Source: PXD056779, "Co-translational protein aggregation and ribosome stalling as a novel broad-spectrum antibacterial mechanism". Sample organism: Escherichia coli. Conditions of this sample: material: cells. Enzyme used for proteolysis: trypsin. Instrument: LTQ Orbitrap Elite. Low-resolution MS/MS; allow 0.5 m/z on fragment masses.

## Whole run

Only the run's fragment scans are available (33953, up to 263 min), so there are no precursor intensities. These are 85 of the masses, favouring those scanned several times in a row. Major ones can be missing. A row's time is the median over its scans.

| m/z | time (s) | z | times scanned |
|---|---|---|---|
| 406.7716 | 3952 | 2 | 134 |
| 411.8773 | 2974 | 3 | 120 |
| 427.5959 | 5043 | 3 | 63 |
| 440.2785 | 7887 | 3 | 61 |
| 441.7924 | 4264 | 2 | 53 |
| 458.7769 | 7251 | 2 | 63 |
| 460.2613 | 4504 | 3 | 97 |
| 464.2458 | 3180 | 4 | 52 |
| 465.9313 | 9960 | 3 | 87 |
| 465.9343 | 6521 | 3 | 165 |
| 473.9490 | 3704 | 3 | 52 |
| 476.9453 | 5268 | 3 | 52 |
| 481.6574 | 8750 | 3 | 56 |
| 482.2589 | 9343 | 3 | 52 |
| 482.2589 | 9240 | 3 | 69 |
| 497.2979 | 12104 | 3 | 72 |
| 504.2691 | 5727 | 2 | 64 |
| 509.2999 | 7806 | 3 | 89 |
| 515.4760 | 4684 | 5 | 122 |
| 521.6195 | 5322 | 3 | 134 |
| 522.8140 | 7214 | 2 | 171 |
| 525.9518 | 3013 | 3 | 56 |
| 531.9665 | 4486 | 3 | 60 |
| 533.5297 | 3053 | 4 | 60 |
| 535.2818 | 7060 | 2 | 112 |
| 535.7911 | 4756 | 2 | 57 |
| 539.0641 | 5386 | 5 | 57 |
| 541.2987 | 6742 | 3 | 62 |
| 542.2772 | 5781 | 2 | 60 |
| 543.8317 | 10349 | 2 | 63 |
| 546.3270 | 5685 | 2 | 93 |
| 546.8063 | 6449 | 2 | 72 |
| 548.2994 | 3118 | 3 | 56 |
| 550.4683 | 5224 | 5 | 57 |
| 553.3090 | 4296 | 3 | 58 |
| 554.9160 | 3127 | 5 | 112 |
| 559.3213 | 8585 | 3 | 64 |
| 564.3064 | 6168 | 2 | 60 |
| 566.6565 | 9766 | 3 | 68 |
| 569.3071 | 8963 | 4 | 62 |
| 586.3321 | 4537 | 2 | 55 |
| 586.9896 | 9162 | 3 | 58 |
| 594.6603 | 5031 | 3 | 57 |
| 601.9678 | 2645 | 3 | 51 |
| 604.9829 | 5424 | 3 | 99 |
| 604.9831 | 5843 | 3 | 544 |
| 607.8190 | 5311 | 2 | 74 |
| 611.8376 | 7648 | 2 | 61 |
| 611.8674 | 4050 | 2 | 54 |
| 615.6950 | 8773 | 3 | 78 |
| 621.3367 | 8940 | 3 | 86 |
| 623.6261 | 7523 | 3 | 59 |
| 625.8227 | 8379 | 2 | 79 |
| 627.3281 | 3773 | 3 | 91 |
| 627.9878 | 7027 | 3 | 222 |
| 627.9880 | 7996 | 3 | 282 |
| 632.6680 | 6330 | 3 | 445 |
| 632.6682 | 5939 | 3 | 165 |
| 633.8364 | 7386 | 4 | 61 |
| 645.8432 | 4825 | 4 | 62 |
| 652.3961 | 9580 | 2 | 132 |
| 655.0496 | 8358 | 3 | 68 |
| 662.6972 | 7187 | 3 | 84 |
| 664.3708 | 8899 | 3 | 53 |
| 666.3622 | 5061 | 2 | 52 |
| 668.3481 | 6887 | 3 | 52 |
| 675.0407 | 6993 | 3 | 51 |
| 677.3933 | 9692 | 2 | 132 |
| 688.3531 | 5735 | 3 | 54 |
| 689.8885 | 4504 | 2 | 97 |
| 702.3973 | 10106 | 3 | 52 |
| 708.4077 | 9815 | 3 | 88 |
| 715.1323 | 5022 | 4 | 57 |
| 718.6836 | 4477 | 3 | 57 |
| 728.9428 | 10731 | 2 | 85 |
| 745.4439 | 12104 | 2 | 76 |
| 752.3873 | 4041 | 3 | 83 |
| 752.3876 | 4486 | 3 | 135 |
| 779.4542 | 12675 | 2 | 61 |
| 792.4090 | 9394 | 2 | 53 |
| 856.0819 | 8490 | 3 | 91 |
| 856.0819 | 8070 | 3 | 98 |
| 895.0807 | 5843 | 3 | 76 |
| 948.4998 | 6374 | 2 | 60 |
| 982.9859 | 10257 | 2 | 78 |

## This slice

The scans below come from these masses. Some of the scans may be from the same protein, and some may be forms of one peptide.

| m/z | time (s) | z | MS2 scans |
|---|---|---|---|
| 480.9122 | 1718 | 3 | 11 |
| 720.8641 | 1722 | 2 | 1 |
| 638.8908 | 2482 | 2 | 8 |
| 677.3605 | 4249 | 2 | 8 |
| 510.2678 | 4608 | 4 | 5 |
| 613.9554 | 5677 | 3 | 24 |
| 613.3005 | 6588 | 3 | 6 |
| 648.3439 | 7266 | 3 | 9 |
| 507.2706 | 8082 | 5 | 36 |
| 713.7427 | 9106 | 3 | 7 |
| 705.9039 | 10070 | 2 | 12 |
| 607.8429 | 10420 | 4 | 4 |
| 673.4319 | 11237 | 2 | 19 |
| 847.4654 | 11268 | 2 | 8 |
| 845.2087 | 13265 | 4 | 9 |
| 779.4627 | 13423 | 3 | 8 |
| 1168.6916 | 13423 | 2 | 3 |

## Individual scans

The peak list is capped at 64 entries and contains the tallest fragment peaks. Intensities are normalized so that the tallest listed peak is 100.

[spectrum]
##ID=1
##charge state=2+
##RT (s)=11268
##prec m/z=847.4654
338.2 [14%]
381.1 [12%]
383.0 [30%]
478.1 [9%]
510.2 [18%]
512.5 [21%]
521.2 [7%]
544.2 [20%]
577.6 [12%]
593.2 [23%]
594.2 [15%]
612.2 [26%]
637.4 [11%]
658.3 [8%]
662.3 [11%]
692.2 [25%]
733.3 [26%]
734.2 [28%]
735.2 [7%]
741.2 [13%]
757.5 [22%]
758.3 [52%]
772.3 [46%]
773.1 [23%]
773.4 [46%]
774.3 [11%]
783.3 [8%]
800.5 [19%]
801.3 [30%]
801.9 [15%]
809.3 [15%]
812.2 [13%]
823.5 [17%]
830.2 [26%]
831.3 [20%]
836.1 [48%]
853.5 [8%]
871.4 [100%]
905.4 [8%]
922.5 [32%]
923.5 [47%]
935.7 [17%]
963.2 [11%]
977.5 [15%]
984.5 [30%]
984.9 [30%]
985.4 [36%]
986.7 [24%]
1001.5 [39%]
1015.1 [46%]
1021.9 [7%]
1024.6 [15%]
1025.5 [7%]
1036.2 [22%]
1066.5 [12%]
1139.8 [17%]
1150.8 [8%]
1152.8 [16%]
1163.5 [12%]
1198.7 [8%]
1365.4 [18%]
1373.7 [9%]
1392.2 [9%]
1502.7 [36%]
Potential peptides:
* DIGPIDVLVNNAGIQR [very high]
Protein: 5-keto-D-gluconate 5-reductase (idnO, P0A9P9)
Peak identities: y_8 = 871.4, y_7 = 772.3, b_15-NH3 = 1502.7, b_9 = 922.5, y_9 = 984.5, b_4 = 383.0, y_14 2+ = 733.3, b_6-H2O = 593.2, y_5 = 544.2, b_14-H2O = 1373.7, b_5-H2O = 478.1, y_11 = 1198.7, y_8-H2O = 853.5, y_6 = 658.3

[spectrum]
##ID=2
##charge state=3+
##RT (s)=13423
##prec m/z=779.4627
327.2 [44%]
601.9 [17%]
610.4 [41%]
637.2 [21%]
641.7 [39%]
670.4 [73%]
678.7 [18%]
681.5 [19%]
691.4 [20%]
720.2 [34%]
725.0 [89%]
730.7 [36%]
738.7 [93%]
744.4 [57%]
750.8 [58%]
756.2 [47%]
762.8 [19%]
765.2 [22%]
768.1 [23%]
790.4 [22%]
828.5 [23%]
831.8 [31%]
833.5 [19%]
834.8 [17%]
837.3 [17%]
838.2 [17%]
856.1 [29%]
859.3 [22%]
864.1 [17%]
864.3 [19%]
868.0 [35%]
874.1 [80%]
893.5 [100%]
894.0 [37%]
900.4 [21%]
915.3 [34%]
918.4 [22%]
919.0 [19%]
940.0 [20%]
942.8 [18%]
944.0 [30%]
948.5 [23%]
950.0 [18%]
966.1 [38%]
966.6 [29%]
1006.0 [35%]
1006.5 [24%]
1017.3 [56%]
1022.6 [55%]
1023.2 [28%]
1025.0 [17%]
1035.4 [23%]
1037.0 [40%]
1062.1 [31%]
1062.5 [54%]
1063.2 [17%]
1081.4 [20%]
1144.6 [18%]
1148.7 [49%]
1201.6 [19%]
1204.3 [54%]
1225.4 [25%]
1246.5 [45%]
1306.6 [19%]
Potential peptides:
* NVIIIGAGTIGLLAIQC[Carbamidomethyl]AVALGAK [high]
Protein: Galactitol 1-phosphate 5-dehydrogenase (gatD, P0A9S4)
Peak identities: b_21-H2O 2+ = 1022.6, y_22 2+ = 1062.5, b_3 = 327.2, b_6 = 610.4, b_20-H2O 2+ = 966.1, y_21 2+ = 1006.0, y_17 2+ = 828.5, y_9-NH3 = 900.4, b_19 2+ or y_20-H2O 2+ = 940.0, b_7 = 681.5, y_18 2+ = 864.3, b_14 = 1306.6

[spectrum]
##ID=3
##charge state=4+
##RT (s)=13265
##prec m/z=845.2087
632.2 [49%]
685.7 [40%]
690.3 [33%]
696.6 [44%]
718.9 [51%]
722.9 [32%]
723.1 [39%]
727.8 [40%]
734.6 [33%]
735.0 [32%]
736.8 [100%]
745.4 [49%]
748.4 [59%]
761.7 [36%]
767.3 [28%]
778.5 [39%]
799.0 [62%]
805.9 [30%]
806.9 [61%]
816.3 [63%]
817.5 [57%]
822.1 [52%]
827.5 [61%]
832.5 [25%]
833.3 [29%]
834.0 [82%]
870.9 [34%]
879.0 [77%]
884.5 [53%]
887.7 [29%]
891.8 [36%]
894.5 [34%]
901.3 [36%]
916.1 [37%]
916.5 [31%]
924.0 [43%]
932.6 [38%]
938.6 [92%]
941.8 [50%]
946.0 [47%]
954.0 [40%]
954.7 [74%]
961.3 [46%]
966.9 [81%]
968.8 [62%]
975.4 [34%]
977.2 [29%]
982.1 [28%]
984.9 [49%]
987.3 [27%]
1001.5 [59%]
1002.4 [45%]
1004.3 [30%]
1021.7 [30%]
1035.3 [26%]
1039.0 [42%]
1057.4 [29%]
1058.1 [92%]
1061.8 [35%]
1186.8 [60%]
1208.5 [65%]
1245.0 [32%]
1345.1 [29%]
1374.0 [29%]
Potential peptides:
* VGTLPSHLAALM[Oxidation]QTNINVQTLLTEAILTENR [high]
Protein: Alpha-galactosidase (melA, P06720)
Peak identities: y_7 = 816.3, b_14 2+ = 718.9, y_6 = 745.4, y_5 = 632.2, b_26 2+ = 1374.0, b_15-H2O 2+ or b_15-NH3 2+ = 767.3, b_16 2+ = 832.5

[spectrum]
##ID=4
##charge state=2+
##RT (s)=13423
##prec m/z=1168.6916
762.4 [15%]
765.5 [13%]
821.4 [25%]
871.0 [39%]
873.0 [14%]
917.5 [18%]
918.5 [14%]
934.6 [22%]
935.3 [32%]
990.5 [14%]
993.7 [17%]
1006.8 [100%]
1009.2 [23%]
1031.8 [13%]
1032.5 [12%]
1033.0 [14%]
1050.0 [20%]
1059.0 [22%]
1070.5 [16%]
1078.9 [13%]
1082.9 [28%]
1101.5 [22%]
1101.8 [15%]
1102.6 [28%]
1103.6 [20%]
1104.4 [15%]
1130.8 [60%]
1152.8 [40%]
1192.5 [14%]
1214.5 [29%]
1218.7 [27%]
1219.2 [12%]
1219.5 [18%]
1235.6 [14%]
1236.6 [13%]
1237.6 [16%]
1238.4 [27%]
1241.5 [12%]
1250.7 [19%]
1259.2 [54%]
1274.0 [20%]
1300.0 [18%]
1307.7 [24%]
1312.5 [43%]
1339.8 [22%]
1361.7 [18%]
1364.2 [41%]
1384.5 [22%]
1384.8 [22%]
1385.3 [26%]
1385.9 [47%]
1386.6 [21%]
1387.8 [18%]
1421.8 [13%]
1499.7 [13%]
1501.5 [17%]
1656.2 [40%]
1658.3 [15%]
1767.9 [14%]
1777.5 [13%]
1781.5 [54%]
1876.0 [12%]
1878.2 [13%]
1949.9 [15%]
Potential peptides:
* NVIIIGAGTIGLLAIQC[Carbamidomethyl]AVALGAK [high]
Protein: Galactitol 1-phosphate 5-dehydrogenase (gatD, P0A9S4)
Peak identities: y_17 = 1656.2, b_10-NH3 = 935.3, y_12 = 1214.5, b_13-NH3 = 1218.7, b_9-H2O = 821.4, y_11 = 1101.5, b_10-H2O = 934.6, y_14 = 1384.8, y_9 = 917.5, b_13 = 1235.6, y_9 M+1 = 918.5, b_13 M+1 = 1236.6

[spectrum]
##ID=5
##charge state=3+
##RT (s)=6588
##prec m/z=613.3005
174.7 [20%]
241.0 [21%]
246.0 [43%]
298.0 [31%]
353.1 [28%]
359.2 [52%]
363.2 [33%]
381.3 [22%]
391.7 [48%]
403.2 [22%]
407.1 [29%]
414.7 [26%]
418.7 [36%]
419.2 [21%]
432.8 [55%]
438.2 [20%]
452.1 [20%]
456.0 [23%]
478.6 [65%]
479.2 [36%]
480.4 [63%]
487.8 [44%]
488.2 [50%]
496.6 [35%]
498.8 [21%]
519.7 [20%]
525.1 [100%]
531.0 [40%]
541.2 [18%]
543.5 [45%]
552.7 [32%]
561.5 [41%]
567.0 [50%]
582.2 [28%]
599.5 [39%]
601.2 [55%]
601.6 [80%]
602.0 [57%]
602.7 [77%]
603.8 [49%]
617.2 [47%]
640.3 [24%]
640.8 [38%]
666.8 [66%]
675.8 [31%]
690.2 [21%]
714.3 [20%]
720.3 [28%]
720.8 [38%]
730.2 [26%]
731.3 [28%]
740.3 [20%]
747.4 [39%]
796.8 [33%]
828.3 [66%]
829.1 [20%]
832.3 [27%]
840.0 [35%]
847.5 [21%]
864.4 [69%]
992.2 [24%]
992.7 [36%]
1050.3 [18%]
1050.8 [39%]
Potential peptides:
* [Gln->pyro-Glu]-QVGLC[Carbamidomethyl]HSVQGTAEELAR [very high]
Protein: Alpha-galactosidase (melA, P06720)
Peak identities: b_10 2+ = 525.1, b_8 or y_16 2+ = 864.4, b_8 2+ = 432.8, y_3 = 359.2, y_4 = 488.2, y_5 = 617.2, y_9 2+ = 487.8, y_2 = 246.0, b_9 2+ = 496.6, b_15 2+ = 796.8, b_13 2+ = 675.8, b_14-H2O 2+ = 731.3, a_4 = 353.1, y_13-H2O 2+ = 720.3, b_16 2+ = 832.3, y_8-H2O 2+ = 414.7, y_12-H2O 2+ = 640.3, b_14 2+ = 740.3, b_5 = 541.2

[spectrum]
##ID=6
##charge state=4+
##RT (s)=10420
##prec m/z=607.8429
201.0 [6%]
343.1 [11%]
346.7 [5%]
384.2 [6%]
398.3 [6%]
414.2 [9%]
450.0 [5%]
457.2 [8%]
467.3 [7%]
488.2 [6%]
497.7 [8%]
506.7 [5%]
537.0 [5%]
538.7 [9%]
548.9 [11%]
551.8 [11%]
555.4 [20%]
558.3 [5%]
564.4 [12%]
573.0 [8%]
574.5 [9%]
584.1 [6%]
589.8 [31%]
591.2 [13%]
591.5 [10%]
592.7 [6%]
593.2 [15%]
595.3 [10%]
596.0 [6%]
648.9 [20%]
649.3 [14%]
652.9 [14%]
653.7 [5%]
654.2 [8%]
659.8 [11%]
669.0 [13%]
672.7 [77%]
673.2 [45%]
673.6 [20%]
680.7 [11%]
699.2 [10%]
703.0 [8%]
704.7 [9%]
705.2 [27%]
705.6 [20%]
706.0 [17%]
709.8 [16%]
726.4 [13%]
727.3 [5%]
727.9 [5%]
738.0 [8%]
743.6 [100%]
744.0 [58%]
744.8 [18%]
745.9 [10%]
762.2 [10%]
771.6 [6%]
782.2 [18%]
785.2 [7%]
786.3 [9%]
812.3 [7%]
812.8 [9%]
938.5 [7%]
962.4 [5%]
Potential peptides:
* SLNVALRQELDLYIC[Carbamidomethyl]LRPVR [high]
Protein: Isocitrate dehydrogenase [NADP] (icd, P08200)
Peak identities: y_18 3+ = 743.6, y_16 3+ = 672.7, y_15 3+ = 648.9, y_17 3+ = 705.6, y_11 2+ = 709.8, y_10 2+ = 652.9, y_9 2+ = 595.3, b_4 = 414.2, b_5-H2O = 467.3, b_2 = 201.0

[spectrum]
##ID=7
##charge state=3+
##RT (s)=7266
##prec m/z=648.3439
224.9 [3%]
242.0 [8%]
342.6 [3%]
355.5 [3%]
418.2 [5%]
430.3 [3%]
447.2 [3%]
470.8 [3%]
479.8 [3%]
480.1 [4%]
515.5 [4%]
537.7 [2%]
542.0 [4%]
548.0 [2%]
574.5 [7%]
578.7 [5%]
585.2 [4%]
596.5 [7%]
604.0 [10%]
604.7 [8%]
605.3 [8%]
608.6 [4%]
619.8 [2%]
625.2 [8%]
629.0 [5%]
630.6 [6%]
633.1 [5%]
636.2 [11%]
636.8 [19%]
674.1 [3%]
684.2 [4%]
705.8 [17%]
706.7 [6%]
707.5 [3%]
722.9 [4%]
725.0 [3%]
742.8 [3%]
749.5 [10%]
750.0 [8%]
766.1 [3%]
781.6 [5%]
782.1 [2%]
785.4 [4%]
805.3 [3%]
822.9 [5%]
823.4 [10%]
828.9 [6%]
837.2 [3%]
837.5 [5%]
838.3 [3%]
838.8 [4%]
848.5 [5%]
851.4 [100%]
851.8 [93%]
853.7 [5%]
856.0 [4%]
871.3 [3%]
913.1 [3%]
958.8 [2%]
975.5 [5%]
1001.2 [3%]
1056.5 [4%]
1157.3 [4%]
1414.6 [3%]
Potential peptides:
* LQGFSPASVC[Carbamidomethyl]IVGTHTLR [very high]
Protein: Exopolyphosphatase (ppx, P0AFL8)
Peak identities: y_16 2+ = 851.4, y_13 2+ = 705.8, y_15 2+ = 823.4, y_14 2+ = 749.5, b_2 = 242.0, y_9 = 1056.5

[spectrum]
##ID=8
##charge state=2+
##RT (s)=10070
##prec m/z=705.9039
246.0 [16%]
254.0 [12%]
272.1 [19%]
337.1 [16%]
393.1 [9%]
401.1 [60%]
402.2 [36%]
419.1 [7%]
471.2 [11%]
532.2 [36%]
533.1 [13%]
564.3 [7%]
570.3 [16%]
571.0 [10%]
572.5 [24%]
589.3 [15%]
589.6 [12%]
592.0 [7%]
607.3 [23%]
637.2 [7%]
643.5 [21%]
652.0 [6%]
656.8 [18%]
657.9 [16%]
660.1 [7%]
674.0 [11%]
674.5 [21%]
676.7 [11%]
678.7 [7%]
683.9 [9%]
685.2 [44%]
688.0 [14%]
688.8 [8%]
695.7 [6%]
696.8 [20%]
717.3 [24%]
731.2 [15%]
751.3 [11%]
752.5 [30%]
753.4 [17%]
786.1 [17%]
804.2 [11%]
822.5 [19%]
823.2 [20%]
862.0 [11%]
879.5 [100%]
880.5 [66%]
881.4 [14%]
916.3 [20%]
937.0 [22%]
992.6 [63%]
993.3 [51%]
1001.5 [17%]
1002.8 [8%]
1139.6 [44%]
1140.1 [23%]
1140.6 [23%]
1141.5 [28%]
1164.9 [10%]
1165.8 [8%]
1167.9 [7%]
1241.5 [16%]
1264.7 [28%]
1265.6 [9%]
Potential peptides:
* [Carbamidomethyl]-ITFIGAGSTIFVK [moderate]
Protein: Alpha-galactosidase (melA, P06720), if the peptide is right
Peak identities: y_9 = 879.5, y_9 M+1 = 880.5, y_10 = 992.6, b_3-H2O = 401.1, y_11 = 1139.6, b_4 = 532.2, b_12 = 1264.7, b_7 = 717.3, y_5 = 607.3, precursor-H2O 2+ = 696.8, y_8 = 822.5, b_2 = 272.1, y_11 2+ = 570.3, y_2 = 246.0, b_5 = 589.3, b_4 M+1 = 533.1, y_7 = 751.3, b_12 M+1 = 1265.6, b_6 = 660.1, b_3 = 419.1

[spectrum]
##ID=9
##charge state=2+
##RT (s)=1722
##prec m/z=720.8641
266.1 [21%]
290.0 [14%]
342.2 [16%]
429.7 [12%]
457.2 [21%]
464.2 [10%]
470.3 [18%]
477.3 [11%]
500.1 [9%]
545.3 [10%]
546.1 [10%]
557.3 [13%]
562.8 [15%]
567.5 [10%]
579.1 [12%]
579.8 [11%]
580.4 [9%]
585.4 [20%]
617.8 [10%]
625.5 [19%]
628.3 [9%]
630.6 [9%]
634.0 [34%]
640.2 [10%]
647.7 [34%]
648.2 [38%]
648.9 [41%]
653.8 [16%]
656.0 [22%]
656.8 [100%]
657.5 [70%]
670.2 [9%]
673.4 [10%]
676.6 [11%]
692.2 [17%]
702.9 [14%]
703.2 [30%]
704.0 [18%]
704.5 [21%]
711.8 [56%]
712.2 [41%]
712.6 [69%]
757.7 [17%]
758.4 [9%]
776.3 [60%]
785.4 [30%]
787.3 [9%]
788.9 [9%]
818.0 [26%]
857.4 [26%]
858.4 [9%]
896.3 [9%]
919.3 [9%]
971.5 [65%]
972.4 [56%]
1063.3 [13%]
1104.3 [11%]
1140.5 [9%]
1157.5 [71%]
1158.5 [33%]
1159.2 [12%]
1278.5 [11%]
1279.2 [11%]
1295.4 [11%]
Potential peptides:
* RC[Carbamidomethyl]VEQLANWHK [high]
Protein: Alpha-galactosidase (melA, P06720)
Peak identities: b_9 = 1157.5, b_8 = 971.5, precursor-H2O 2+ = 711.8, b_10 2+ = 647.7, b_9 M+1 = 1158.5, b_7 = 857.4, y_2-H2O = 266.1, y_3 = 470.3, y_9 2+ = 562.8, b_4 = 545.3, b_5 = 673.4, b_9-NH3 = 1140.5, y_7 = 896.3, b_7 M+1 = 858.4

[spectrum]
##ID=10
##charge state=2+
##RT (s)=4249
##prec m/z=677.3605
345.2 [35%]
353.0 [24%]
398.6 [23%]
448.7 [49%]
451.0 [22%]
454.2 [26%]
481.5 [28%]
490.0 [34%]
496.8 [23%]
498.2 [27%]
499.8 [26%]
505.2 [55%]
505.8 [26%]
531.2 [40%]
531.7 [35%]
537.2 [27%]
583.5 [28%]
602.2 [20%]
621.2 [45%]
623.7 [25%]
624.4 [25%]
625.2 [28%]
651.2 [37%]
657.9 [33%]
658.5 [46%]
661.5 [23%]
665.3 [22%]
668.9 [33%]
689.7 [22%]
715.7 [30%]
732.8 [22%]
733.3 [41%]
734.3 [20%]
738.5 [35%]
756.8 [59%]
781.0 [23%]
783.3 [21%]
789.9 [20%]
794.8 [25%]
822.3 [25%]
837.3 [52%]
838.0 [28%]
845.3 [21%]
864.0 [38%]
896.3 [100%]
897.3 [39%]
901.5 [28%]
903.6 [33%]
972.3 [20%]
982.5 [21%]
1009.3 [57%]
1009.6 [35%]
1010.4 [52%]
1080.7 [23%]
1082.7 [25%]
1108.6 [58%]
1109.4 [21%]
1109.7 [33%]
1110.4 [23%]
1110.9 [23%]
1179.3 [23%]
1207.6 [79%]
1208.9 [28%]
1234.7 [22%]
Potential peptides:
* RDGGFAEYIVVK [high]
Protein: Galactitol 1-phosphate 5-dehydrogenase (gatD, P0A9S4)
Peak identities: b_8 = 896.3, b_11 = 1207.6, b_10 = 1108.6, b_9 = 1009.3, b_9 2+ or a_5 = 505.2, b_8 2+ = 448.7, y_5 = 621.2, b_7 = 733.3, b_8 M+1 = 897.3, y_3 = 345.2, y_10 = 1082.7, b_10 M+1 = 1109.4, b_7 M+1 = 734.3

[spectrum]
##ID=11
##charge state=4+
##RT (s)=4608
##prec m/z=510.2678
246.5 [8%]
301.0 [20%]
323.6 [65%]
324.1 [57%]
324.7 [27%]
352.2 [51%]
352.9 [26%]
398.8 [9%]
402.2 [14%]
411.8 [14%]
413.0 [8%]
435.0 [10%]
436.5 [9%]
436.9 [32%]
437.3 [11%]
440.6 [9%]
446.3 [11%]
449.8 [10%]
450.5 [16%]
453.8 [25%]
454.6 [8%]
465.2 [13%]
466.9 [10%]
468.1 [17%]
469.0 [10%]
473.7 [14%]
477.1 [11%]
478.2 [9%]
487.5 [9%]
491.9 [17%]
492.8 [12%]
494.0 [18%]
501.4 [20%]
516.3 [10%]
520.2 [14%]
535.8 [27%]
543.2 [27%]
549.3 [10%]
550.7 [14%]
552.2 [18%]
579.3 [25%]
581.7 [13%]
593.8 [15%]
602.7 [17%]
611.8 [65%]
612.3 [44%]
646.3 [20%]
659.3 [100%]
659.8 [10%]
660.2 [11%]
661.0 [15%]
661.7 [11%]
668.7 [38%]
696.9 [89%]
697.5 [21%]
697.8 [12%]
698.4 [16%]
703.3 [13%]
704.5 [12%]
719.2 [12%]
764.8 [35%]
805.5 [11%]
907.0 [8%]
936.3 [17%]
Potential peptides:
* RHGLEQTIADTLGPGGIM[Oxidation]R [very high]
Protein: Alpha-galactosidase (melA, P06720)
Peak identities: y_13 2+ = 659.3, b_13 2+ = 696.9, y_6 2+ = 323.6, b_11 2+ = 611.8, b_12 2+ = 668.7, y_6 = 646.3, y_11 2+ or b_10-H2O 2+ = 552.2, b_7 2+ = 411.8, y_7 = 703.3, b_4-H2O or b_12 3+ = 446.3, y_5 = 549.3

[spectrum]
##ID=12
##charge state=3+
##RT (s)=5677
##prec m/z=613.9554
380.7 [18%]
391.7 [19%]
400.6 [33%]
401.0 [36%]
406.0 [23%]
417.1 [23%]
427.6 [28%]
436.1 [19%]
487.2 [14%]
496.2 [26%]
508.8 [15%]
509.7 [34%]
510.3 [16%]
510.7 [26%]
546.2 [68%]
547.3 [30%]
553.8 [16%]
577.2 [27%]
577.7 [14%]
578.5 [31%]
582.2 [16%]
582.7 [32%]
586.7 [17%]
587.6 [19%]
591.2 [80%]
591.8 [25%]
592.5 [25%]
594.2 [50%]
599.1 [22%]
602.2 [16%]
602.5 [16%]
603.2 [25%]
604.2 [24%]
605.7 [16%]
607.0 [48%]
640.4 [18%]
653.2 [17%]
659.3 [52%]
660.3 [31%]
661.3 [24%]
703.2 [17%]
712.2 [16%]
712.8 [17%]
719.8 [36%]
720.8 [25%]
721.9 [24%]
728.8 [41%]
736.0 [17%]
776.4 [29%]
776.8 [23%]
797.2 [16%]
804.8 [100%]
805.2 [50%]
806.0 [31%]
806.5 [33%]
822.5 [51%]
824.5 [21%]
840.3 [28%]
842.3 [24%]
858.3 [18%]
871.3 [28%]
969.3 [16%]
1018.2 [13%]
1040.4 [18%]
Potential peptides:
* C[Carbamidomethyl]AGINHM[Oxidation]AFYLELER [very high]
Protein: Alpha-galactosidase (melA, P06720)
Peak identities: y_13 2+ = 804.8, b_10 2+ = 591.2, y_4 = 546.2, y_5 = 659.3, y_6 = 822.5, y_9 2+ = 594.2, b_7 2+ = 401.0, y_11 2+ = 719.8, b_9 2+ = 509.7, y_4 M+1 = 547.3, y_12 2+ = 776.4, b_8 = 871.3, y_14 2+ = 840.3, y_3 = 417.1, b_8 2+ = 436.1, y_8 = 1040.4, b_6 = 653.2, y_7 = 969.3

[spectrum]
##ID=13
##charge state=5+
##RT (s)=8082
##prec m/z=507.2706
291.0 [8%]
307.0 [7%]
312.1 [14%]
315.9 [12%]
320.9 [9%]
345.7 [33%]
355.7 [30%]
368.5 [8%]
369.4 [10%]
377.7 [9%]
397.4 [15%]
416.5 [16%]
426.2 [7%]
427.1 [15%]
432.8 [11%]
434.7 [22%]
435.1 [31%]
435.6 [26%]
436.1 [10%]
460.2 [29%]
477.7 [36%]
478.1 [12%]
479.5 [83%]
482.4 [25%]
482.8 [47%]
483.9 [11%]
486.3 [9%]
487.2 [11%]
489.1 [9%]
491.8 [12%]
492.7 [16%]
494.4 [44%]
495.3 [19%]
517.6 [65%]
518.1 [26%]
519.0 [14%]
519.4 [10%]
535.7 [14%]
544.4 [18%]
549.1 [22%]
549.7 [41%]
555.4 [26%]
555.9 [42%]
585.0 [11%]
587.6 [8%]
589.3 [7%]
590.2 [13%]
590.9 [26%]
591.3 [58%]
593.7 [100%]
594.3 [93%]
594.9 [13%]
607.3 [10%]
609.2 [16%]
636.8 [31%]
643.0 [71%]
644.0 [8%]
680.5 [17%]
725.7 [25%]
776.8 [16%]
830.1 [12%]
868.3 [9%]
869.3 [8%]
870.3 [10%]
Potential peptides:
* TAHIALM[Oxidation]DIDPTRLEESHIVVR [high]
Protein: Alpha-galactosidase (melA, P06720)
Peak identities: y_15 3+ = 593.7, y_12 3+ = 479.5, y_16 3+ = 643.0, b_5 = 494.4, y_6 2+ = 355.7, b_5 M+1 = 495.3, b_9 2+ = 491.8, b_6 = 607.3, b_7 2+ = 377.7, y_4 = 486.3

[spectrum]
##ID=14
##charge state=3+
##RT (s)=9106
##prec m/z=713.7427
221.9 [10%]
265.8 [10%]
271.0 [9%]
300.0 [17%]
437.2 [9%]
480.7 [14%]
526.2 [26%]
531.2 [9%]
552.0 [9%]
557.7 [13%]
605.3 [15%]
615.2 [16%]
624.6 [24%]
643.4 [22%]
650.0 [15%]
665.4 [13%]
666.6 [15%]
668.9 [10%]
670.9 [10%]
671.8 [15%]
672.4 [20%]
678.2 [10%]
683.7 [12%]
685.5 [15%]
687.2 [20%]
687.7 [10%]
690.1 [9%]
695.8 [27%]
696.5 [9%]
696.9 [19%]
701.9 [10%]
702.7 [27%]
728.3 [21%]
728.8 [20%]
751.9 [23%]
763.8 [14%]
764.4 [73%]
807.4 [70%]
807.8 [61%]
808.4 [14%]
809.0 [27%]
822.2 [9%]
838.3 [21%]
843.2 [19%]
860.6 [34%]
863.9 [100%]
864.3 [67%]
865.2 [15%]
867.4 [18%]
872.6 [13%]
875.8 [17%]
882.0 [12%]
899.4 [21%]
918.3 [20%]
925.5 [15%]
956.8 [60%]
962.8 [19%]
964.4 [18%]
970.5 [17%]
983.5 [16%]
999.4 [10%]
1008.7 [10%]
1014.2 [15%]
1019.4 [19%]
Potential peptides:
* LNNALSAIQTTVKPISEIAR [very high]
Protein: Uncharacterized HTH-type transcriptional regulator YbcM (ybcM, P77634)
Peak identities: y_16 2+ = 863.9, y_14 2+ = 764.4, y_15 2+ = 807.4, y_18 2+ = 956.8, b_5 = 526.2, y_13 2+ = 728.3, y_17 2+ = 899.4, y_12 2+ = 671.8, b_9 = 925.5, y_10 2+ = 557.7, b_13 2+ = 678.2

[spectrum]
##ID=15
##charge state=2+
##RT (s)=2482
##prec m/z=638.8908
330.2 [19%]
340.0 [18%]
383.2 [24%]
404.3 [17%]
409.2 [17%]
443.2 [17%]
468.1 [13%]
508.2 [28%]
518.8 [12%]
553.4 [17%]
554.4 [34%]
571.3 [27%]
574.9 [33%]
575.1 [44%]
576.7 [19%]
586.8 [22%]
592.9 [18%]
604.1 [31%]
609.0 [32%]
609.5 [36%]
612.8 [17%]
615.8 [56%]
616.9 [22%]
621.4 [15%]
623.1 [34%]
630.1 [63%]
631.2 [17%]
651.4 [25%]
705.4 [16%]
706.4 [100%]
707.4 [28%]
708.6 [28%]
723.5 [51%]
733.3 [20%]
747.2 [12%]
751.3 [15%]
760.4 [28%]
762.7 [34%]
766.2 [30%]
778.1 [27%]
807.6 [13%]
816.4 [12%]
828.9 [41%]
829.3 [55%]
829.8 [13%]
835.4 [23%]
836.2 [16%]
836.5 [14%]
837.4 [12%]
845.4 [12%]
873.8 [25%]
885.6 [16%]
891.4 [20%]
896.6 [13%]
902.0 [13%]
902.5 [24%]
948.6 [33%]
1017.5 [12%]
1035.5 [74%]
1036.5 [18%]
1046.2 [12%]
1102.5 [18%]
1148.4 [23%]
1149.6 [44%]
Potential peptides:
* KLSLEPLIAHR [very high]
Protein: Galactitol 1-phosphate 5-dehydrogenase (gatD, P0A9S4)
Peak identities: y_6 = 706.4, y_9 = 1035.5, precursor-H2O 2+ = 630.1, y_10 2+ = 575.1, y_5 = 609.5, y_8 = 948.6, y_6 M+1 = 707.4, b_5 = 571.3, b_6-NH3 = 651.4, y_3 = 383.2, y_7 = 835.4, y_9 M+1 = 1036.5, b_10 = 1102.5, b_5-H2O = 553.4

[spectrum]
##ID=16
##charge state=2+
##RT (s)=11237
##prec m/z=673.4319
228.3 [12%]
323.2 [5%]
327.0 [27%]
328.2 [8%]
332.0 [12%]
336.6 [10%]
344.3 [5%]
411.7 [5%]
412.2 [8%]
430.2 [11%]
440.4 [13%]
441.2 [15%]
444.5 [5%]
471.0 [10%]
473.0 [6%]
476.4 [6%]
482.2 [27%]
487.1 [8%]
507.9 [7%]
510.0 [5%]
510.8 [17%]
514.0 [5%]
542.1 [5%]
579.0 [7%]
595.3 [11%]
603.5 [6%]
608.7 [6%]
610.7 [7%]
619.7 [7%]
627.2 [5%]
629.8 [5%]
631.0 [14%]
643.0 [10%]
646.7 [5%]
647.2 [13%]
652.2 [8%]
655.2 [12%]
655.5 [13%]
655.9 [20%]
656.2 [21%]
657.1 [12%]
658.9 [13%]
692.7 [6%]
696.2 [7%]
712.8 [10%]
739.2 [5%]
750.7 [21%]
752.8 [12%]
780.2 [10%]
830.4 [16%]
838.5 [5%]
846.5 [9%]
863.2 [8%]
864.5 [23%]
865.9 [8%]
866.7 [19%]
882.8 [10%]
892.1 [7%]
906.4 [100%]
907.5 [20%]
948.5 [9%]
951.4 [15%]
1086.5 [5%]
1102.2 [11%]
Potential peptides:
* LNVIPITLPPLR [very high]
Protein: Putative uric acid sigma-54-dependent transcriptional regulator UacR (uacR, Q46802)
Peak identities: y_8 = 906.4, b_3 = 327.0, y_4 = 482.2, b_8 = 864.5, y_8 M+1 = 907.5, b_4 = 440.4, y_5 = 595.3, b_8-H2O = 846.5, a_4 = 412.2, y_6 = 696.2

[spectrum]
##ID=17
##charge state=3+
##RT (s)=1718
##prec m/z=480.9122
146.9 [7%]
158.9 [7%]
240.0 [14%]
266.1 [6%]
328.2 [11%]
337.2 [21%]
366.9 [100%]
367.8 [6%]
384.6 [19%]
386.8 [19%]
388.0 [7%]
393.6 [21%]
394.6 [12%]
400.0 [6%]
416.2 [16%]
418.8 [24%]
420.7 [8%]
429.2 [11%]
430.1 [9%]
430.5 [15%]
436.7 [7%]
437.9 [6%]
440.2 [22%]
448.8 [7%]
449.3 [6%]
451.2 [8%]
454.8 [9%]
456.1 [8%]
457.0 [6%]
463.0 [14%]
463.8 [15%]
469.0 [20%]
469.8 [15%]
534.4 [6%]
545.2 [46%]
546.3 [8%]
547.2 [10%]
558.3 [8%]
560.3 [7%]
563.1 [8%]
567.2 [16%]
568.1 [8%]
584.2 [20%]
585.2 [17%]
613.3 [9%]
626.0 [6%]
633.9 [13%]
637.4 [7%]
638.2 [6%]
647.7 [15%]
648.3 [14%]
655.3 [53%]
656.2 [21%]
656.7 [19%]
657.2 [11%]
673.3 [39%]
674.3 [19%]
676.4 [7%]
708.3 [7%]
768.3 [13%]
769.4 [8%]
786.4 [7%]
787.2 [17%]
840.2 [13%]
The same neutral mass as scan 9, at another charge and at about the same time. The peaks in common include scan 9's b_4, b_5 and y_9 2+.
Potential peptides:
* RC[Carbamidomethyl]VEQLANWHK [very high]
Protein: Alpha-galactosidase (melA, P06720)
Peak identities: y_5 = 655.3, b_4 = 545.2, b_5 = 673.3, b_5 2+ = 337.2, y_5 M+1 = 656.2, y_4 = 584.2, b_5 M+1 = 674.3, y_6 2+ or b_6-H2O 2+ = 384.6, b_3 = 416.2, y_6 = 768.3, y_5 2+ or b_5-H2O 2+ = 328.2, b_4 M+1 = 546.3, y_9 2+ = 563.1, y_6 M+1 = 769.4, y_7 2+ = 448.8, b_6 = 786.4

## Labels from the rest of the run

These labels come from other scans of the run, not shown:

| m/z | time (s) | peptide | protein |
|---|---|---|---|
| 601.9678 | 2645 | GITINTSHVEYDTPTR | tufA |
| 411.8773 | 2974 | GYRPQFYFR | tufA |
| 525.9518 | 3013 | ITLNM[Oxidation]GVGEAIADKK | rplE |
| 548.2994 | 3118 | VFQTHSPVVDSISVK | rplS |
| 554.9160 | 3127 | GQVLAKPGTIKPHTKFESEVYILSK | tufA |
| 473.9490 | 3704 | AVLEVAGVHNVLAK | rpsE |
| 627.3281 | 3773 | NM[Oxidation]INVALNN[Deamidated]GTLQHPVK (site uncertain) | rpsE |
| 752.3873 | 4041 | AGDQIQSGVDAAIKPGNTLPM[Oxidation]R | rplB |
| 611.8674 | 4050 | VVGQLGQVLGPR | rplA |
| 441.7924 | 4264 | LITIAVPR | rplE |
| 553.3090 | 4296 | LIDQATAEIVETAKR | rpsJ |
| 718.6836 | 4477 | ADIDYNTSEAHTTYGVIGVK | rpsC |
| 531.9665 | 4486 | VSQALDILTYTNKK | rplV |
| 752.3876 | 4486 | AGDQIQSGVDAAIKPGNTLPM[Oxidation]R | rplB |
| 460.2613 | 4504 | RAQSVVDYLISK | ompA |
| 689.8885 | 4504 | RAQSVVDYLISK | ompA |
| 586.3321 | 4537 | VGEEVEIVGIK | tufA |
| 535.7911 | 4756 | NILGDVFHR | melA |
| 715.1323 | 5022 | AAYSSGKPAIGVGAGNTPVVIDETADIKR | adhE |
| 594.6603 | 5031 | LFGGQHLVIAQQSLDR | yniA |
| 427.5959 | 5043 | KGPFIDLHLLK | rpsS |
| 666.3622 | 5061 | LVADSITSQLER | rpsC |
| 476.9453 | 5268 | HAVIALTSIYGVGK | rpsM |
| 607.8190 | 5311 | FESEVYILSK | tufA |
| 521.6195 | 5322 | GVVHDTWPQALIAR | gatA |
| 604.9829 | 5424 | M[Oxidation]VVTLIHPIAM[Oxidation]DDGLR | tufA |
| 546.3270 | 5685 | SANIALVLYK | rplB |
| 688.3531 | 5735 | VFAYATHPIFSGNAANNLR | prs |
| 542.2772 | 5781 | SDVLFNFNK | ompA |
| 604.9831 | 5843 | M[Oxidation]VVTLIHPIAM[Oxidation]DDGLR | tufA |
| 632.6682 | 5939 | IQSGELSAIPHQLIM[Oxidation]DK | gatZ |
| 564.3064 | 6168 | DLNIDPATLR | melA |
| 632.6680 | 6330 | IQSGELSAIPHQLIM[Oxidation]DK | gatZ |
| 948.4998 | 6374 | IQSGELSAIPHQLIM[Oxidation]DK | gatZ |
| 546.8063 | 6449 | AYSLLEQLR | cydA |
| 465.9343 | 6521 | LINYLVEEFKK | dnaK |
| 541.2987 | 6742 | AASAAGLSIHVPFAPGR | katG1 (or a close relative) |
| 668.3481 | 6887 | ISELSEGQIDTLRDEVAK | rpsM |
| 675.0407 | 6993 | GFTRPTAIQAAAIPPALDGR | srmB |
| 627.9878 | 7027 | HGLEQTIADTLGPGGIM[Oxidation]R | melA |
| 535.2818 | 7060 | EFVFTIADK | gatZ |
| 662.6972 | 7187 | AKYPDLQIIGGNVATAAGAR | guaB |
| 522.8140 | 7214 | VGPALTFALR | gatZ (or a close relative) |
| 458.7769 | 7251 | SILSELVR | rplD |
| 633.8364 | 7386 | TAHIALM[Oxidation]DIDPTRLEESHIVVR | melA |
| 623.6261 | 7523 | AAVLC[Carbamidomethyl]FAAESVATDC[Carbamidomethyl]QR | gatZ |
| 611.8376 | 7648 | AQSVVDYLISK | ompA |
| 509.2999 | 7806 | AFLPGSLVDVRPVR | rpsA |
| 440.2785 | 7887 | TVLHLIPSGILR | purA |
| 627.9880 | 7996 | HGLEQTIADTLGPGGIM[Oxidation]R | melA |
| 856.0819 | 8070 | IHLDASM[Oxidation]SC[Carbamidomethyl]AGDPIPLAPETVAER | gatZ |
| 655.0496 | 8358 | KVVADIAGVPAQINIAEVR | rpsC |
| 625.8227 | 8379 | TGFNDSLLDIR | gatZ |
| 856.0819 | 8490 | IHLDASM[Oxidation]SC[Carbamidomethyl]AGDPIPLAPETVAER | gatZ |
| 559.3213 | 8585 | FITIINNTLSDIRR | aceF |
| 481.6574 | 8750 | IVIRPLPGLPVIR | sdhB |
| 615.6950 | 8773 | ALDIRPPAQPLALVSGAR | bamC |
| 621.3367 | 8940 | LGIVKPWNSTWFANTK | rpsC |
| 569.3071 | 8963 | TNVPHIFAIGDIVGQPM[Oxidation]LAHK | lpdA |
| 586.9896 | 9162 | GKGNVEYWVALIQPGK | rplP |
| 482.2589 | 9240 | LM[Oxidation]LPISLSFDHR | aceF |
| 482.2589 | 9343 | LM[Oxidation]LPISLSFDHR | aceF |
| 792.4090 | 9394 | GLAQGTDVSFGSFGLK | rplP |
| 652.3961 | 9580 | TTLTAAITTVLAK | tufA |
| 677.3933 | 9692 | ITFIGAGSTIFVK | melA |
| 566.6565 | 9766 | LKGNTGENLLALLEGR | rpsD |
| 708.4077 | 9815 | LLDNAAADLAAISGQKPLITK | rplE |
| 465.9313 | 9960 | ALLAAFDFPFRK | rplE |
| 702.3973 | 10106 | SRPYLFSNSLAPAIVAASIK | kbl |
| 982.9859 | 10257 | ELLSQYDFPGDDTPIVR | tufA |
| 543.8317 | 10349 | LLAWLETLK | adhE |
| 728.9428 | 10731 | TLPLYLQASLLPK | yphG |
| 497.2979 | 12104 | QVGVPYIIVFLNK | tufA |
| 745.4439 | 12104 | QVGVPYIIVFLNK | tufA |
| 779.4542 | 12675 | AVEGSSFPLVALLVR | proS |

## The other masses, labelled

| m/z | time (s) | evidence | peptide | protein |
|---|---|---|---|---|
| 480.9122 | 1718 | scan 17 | RC[Carbamidomethyl]VEQLANWHK | melA |
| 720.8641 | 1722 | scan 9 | RC[Carbamidomethyl]VEQLANWHK | melA |
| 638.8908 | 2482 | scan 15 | KLSLEPLIAHR | gatD |
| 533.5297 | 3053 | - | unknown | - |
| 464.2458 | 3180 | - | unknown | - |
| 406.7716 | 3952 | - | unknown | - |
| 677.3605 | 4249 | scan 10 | RDGGFAEYIVVK | gatD |
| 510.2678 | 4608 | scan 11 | RHGLEQTIADTLGPGGIM[Oxidation]R | melA |
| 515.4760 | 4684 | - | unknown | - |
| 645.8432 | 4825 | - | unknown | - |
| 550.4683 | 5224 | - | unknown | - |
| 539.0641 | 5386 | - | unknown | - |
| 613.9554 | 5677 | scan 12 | C[Carbamidomethyl]AGINHM[Oxidation]AFYLELER | melA |
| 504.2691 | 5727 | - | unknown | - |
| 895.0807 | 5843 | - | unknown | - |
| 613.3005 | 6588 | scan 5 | [Gln->pyro-Glu]-QVGLC[Carbamidomethyl]HSVQGTAEELAR | melA |
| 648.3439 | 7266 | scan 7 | LQGFSPASVC[Carbamidomethyl]IVGTHTLR | ppx |
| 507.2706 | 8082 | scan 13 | TAHIALM[Oxidation]DIDPTRLEESHIVVR | melA |
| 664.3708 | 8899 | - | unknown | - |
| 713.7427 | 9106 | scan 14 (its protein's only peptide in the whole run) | LNNALSAIQTTVKPISEIAR | ybcM (rests on one peptide) |
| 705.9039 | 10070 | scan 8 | [Carbamidomethyl]-ITFIGAGSTIFVK (uncertain) | melA, if the peptide is right |
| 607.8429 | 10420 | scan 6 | SLNVALRQELDLYIC[Carbamidomethyl]LRPVR | icd |
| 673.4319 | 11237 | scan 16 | LNVIPITLPPLR | uacR |
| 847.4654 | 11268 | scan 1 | DIGPIDVLVNNAGIQR | idnO |
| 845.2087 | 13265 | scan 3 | VGTLPSHLAALM[Oxidation]QTNINVQTLLTEAILTENR | melA |
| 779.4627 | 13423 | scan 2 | NVIIIGAGTIGLLAIQC[Carbamidomethyl]AVALGAK | gatD |
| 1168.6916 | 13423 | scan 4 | NVIIIGAGTIGLLAIQC[Carbamidomethyl]AVALGAK | gatD |

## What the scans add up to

- Scans 2, 4, 10 and 15: 3 peptides of Galactitol 1-phosphate 5-dehydrogenase (gatD, P0A9S4). These scans cover residues 113-124, 163-186 and 310-320 of its 346 residues.
- Scans 3, 5, 9, 11, 12, 13 and 17: 6 peptides of Alpha-galactosidase (melA, P06720). These scans cover residues 33-54, 104-122, 169-185, 198-212, 298-308 and 378-408 of its 451 residues. Scan 8 may belong here too.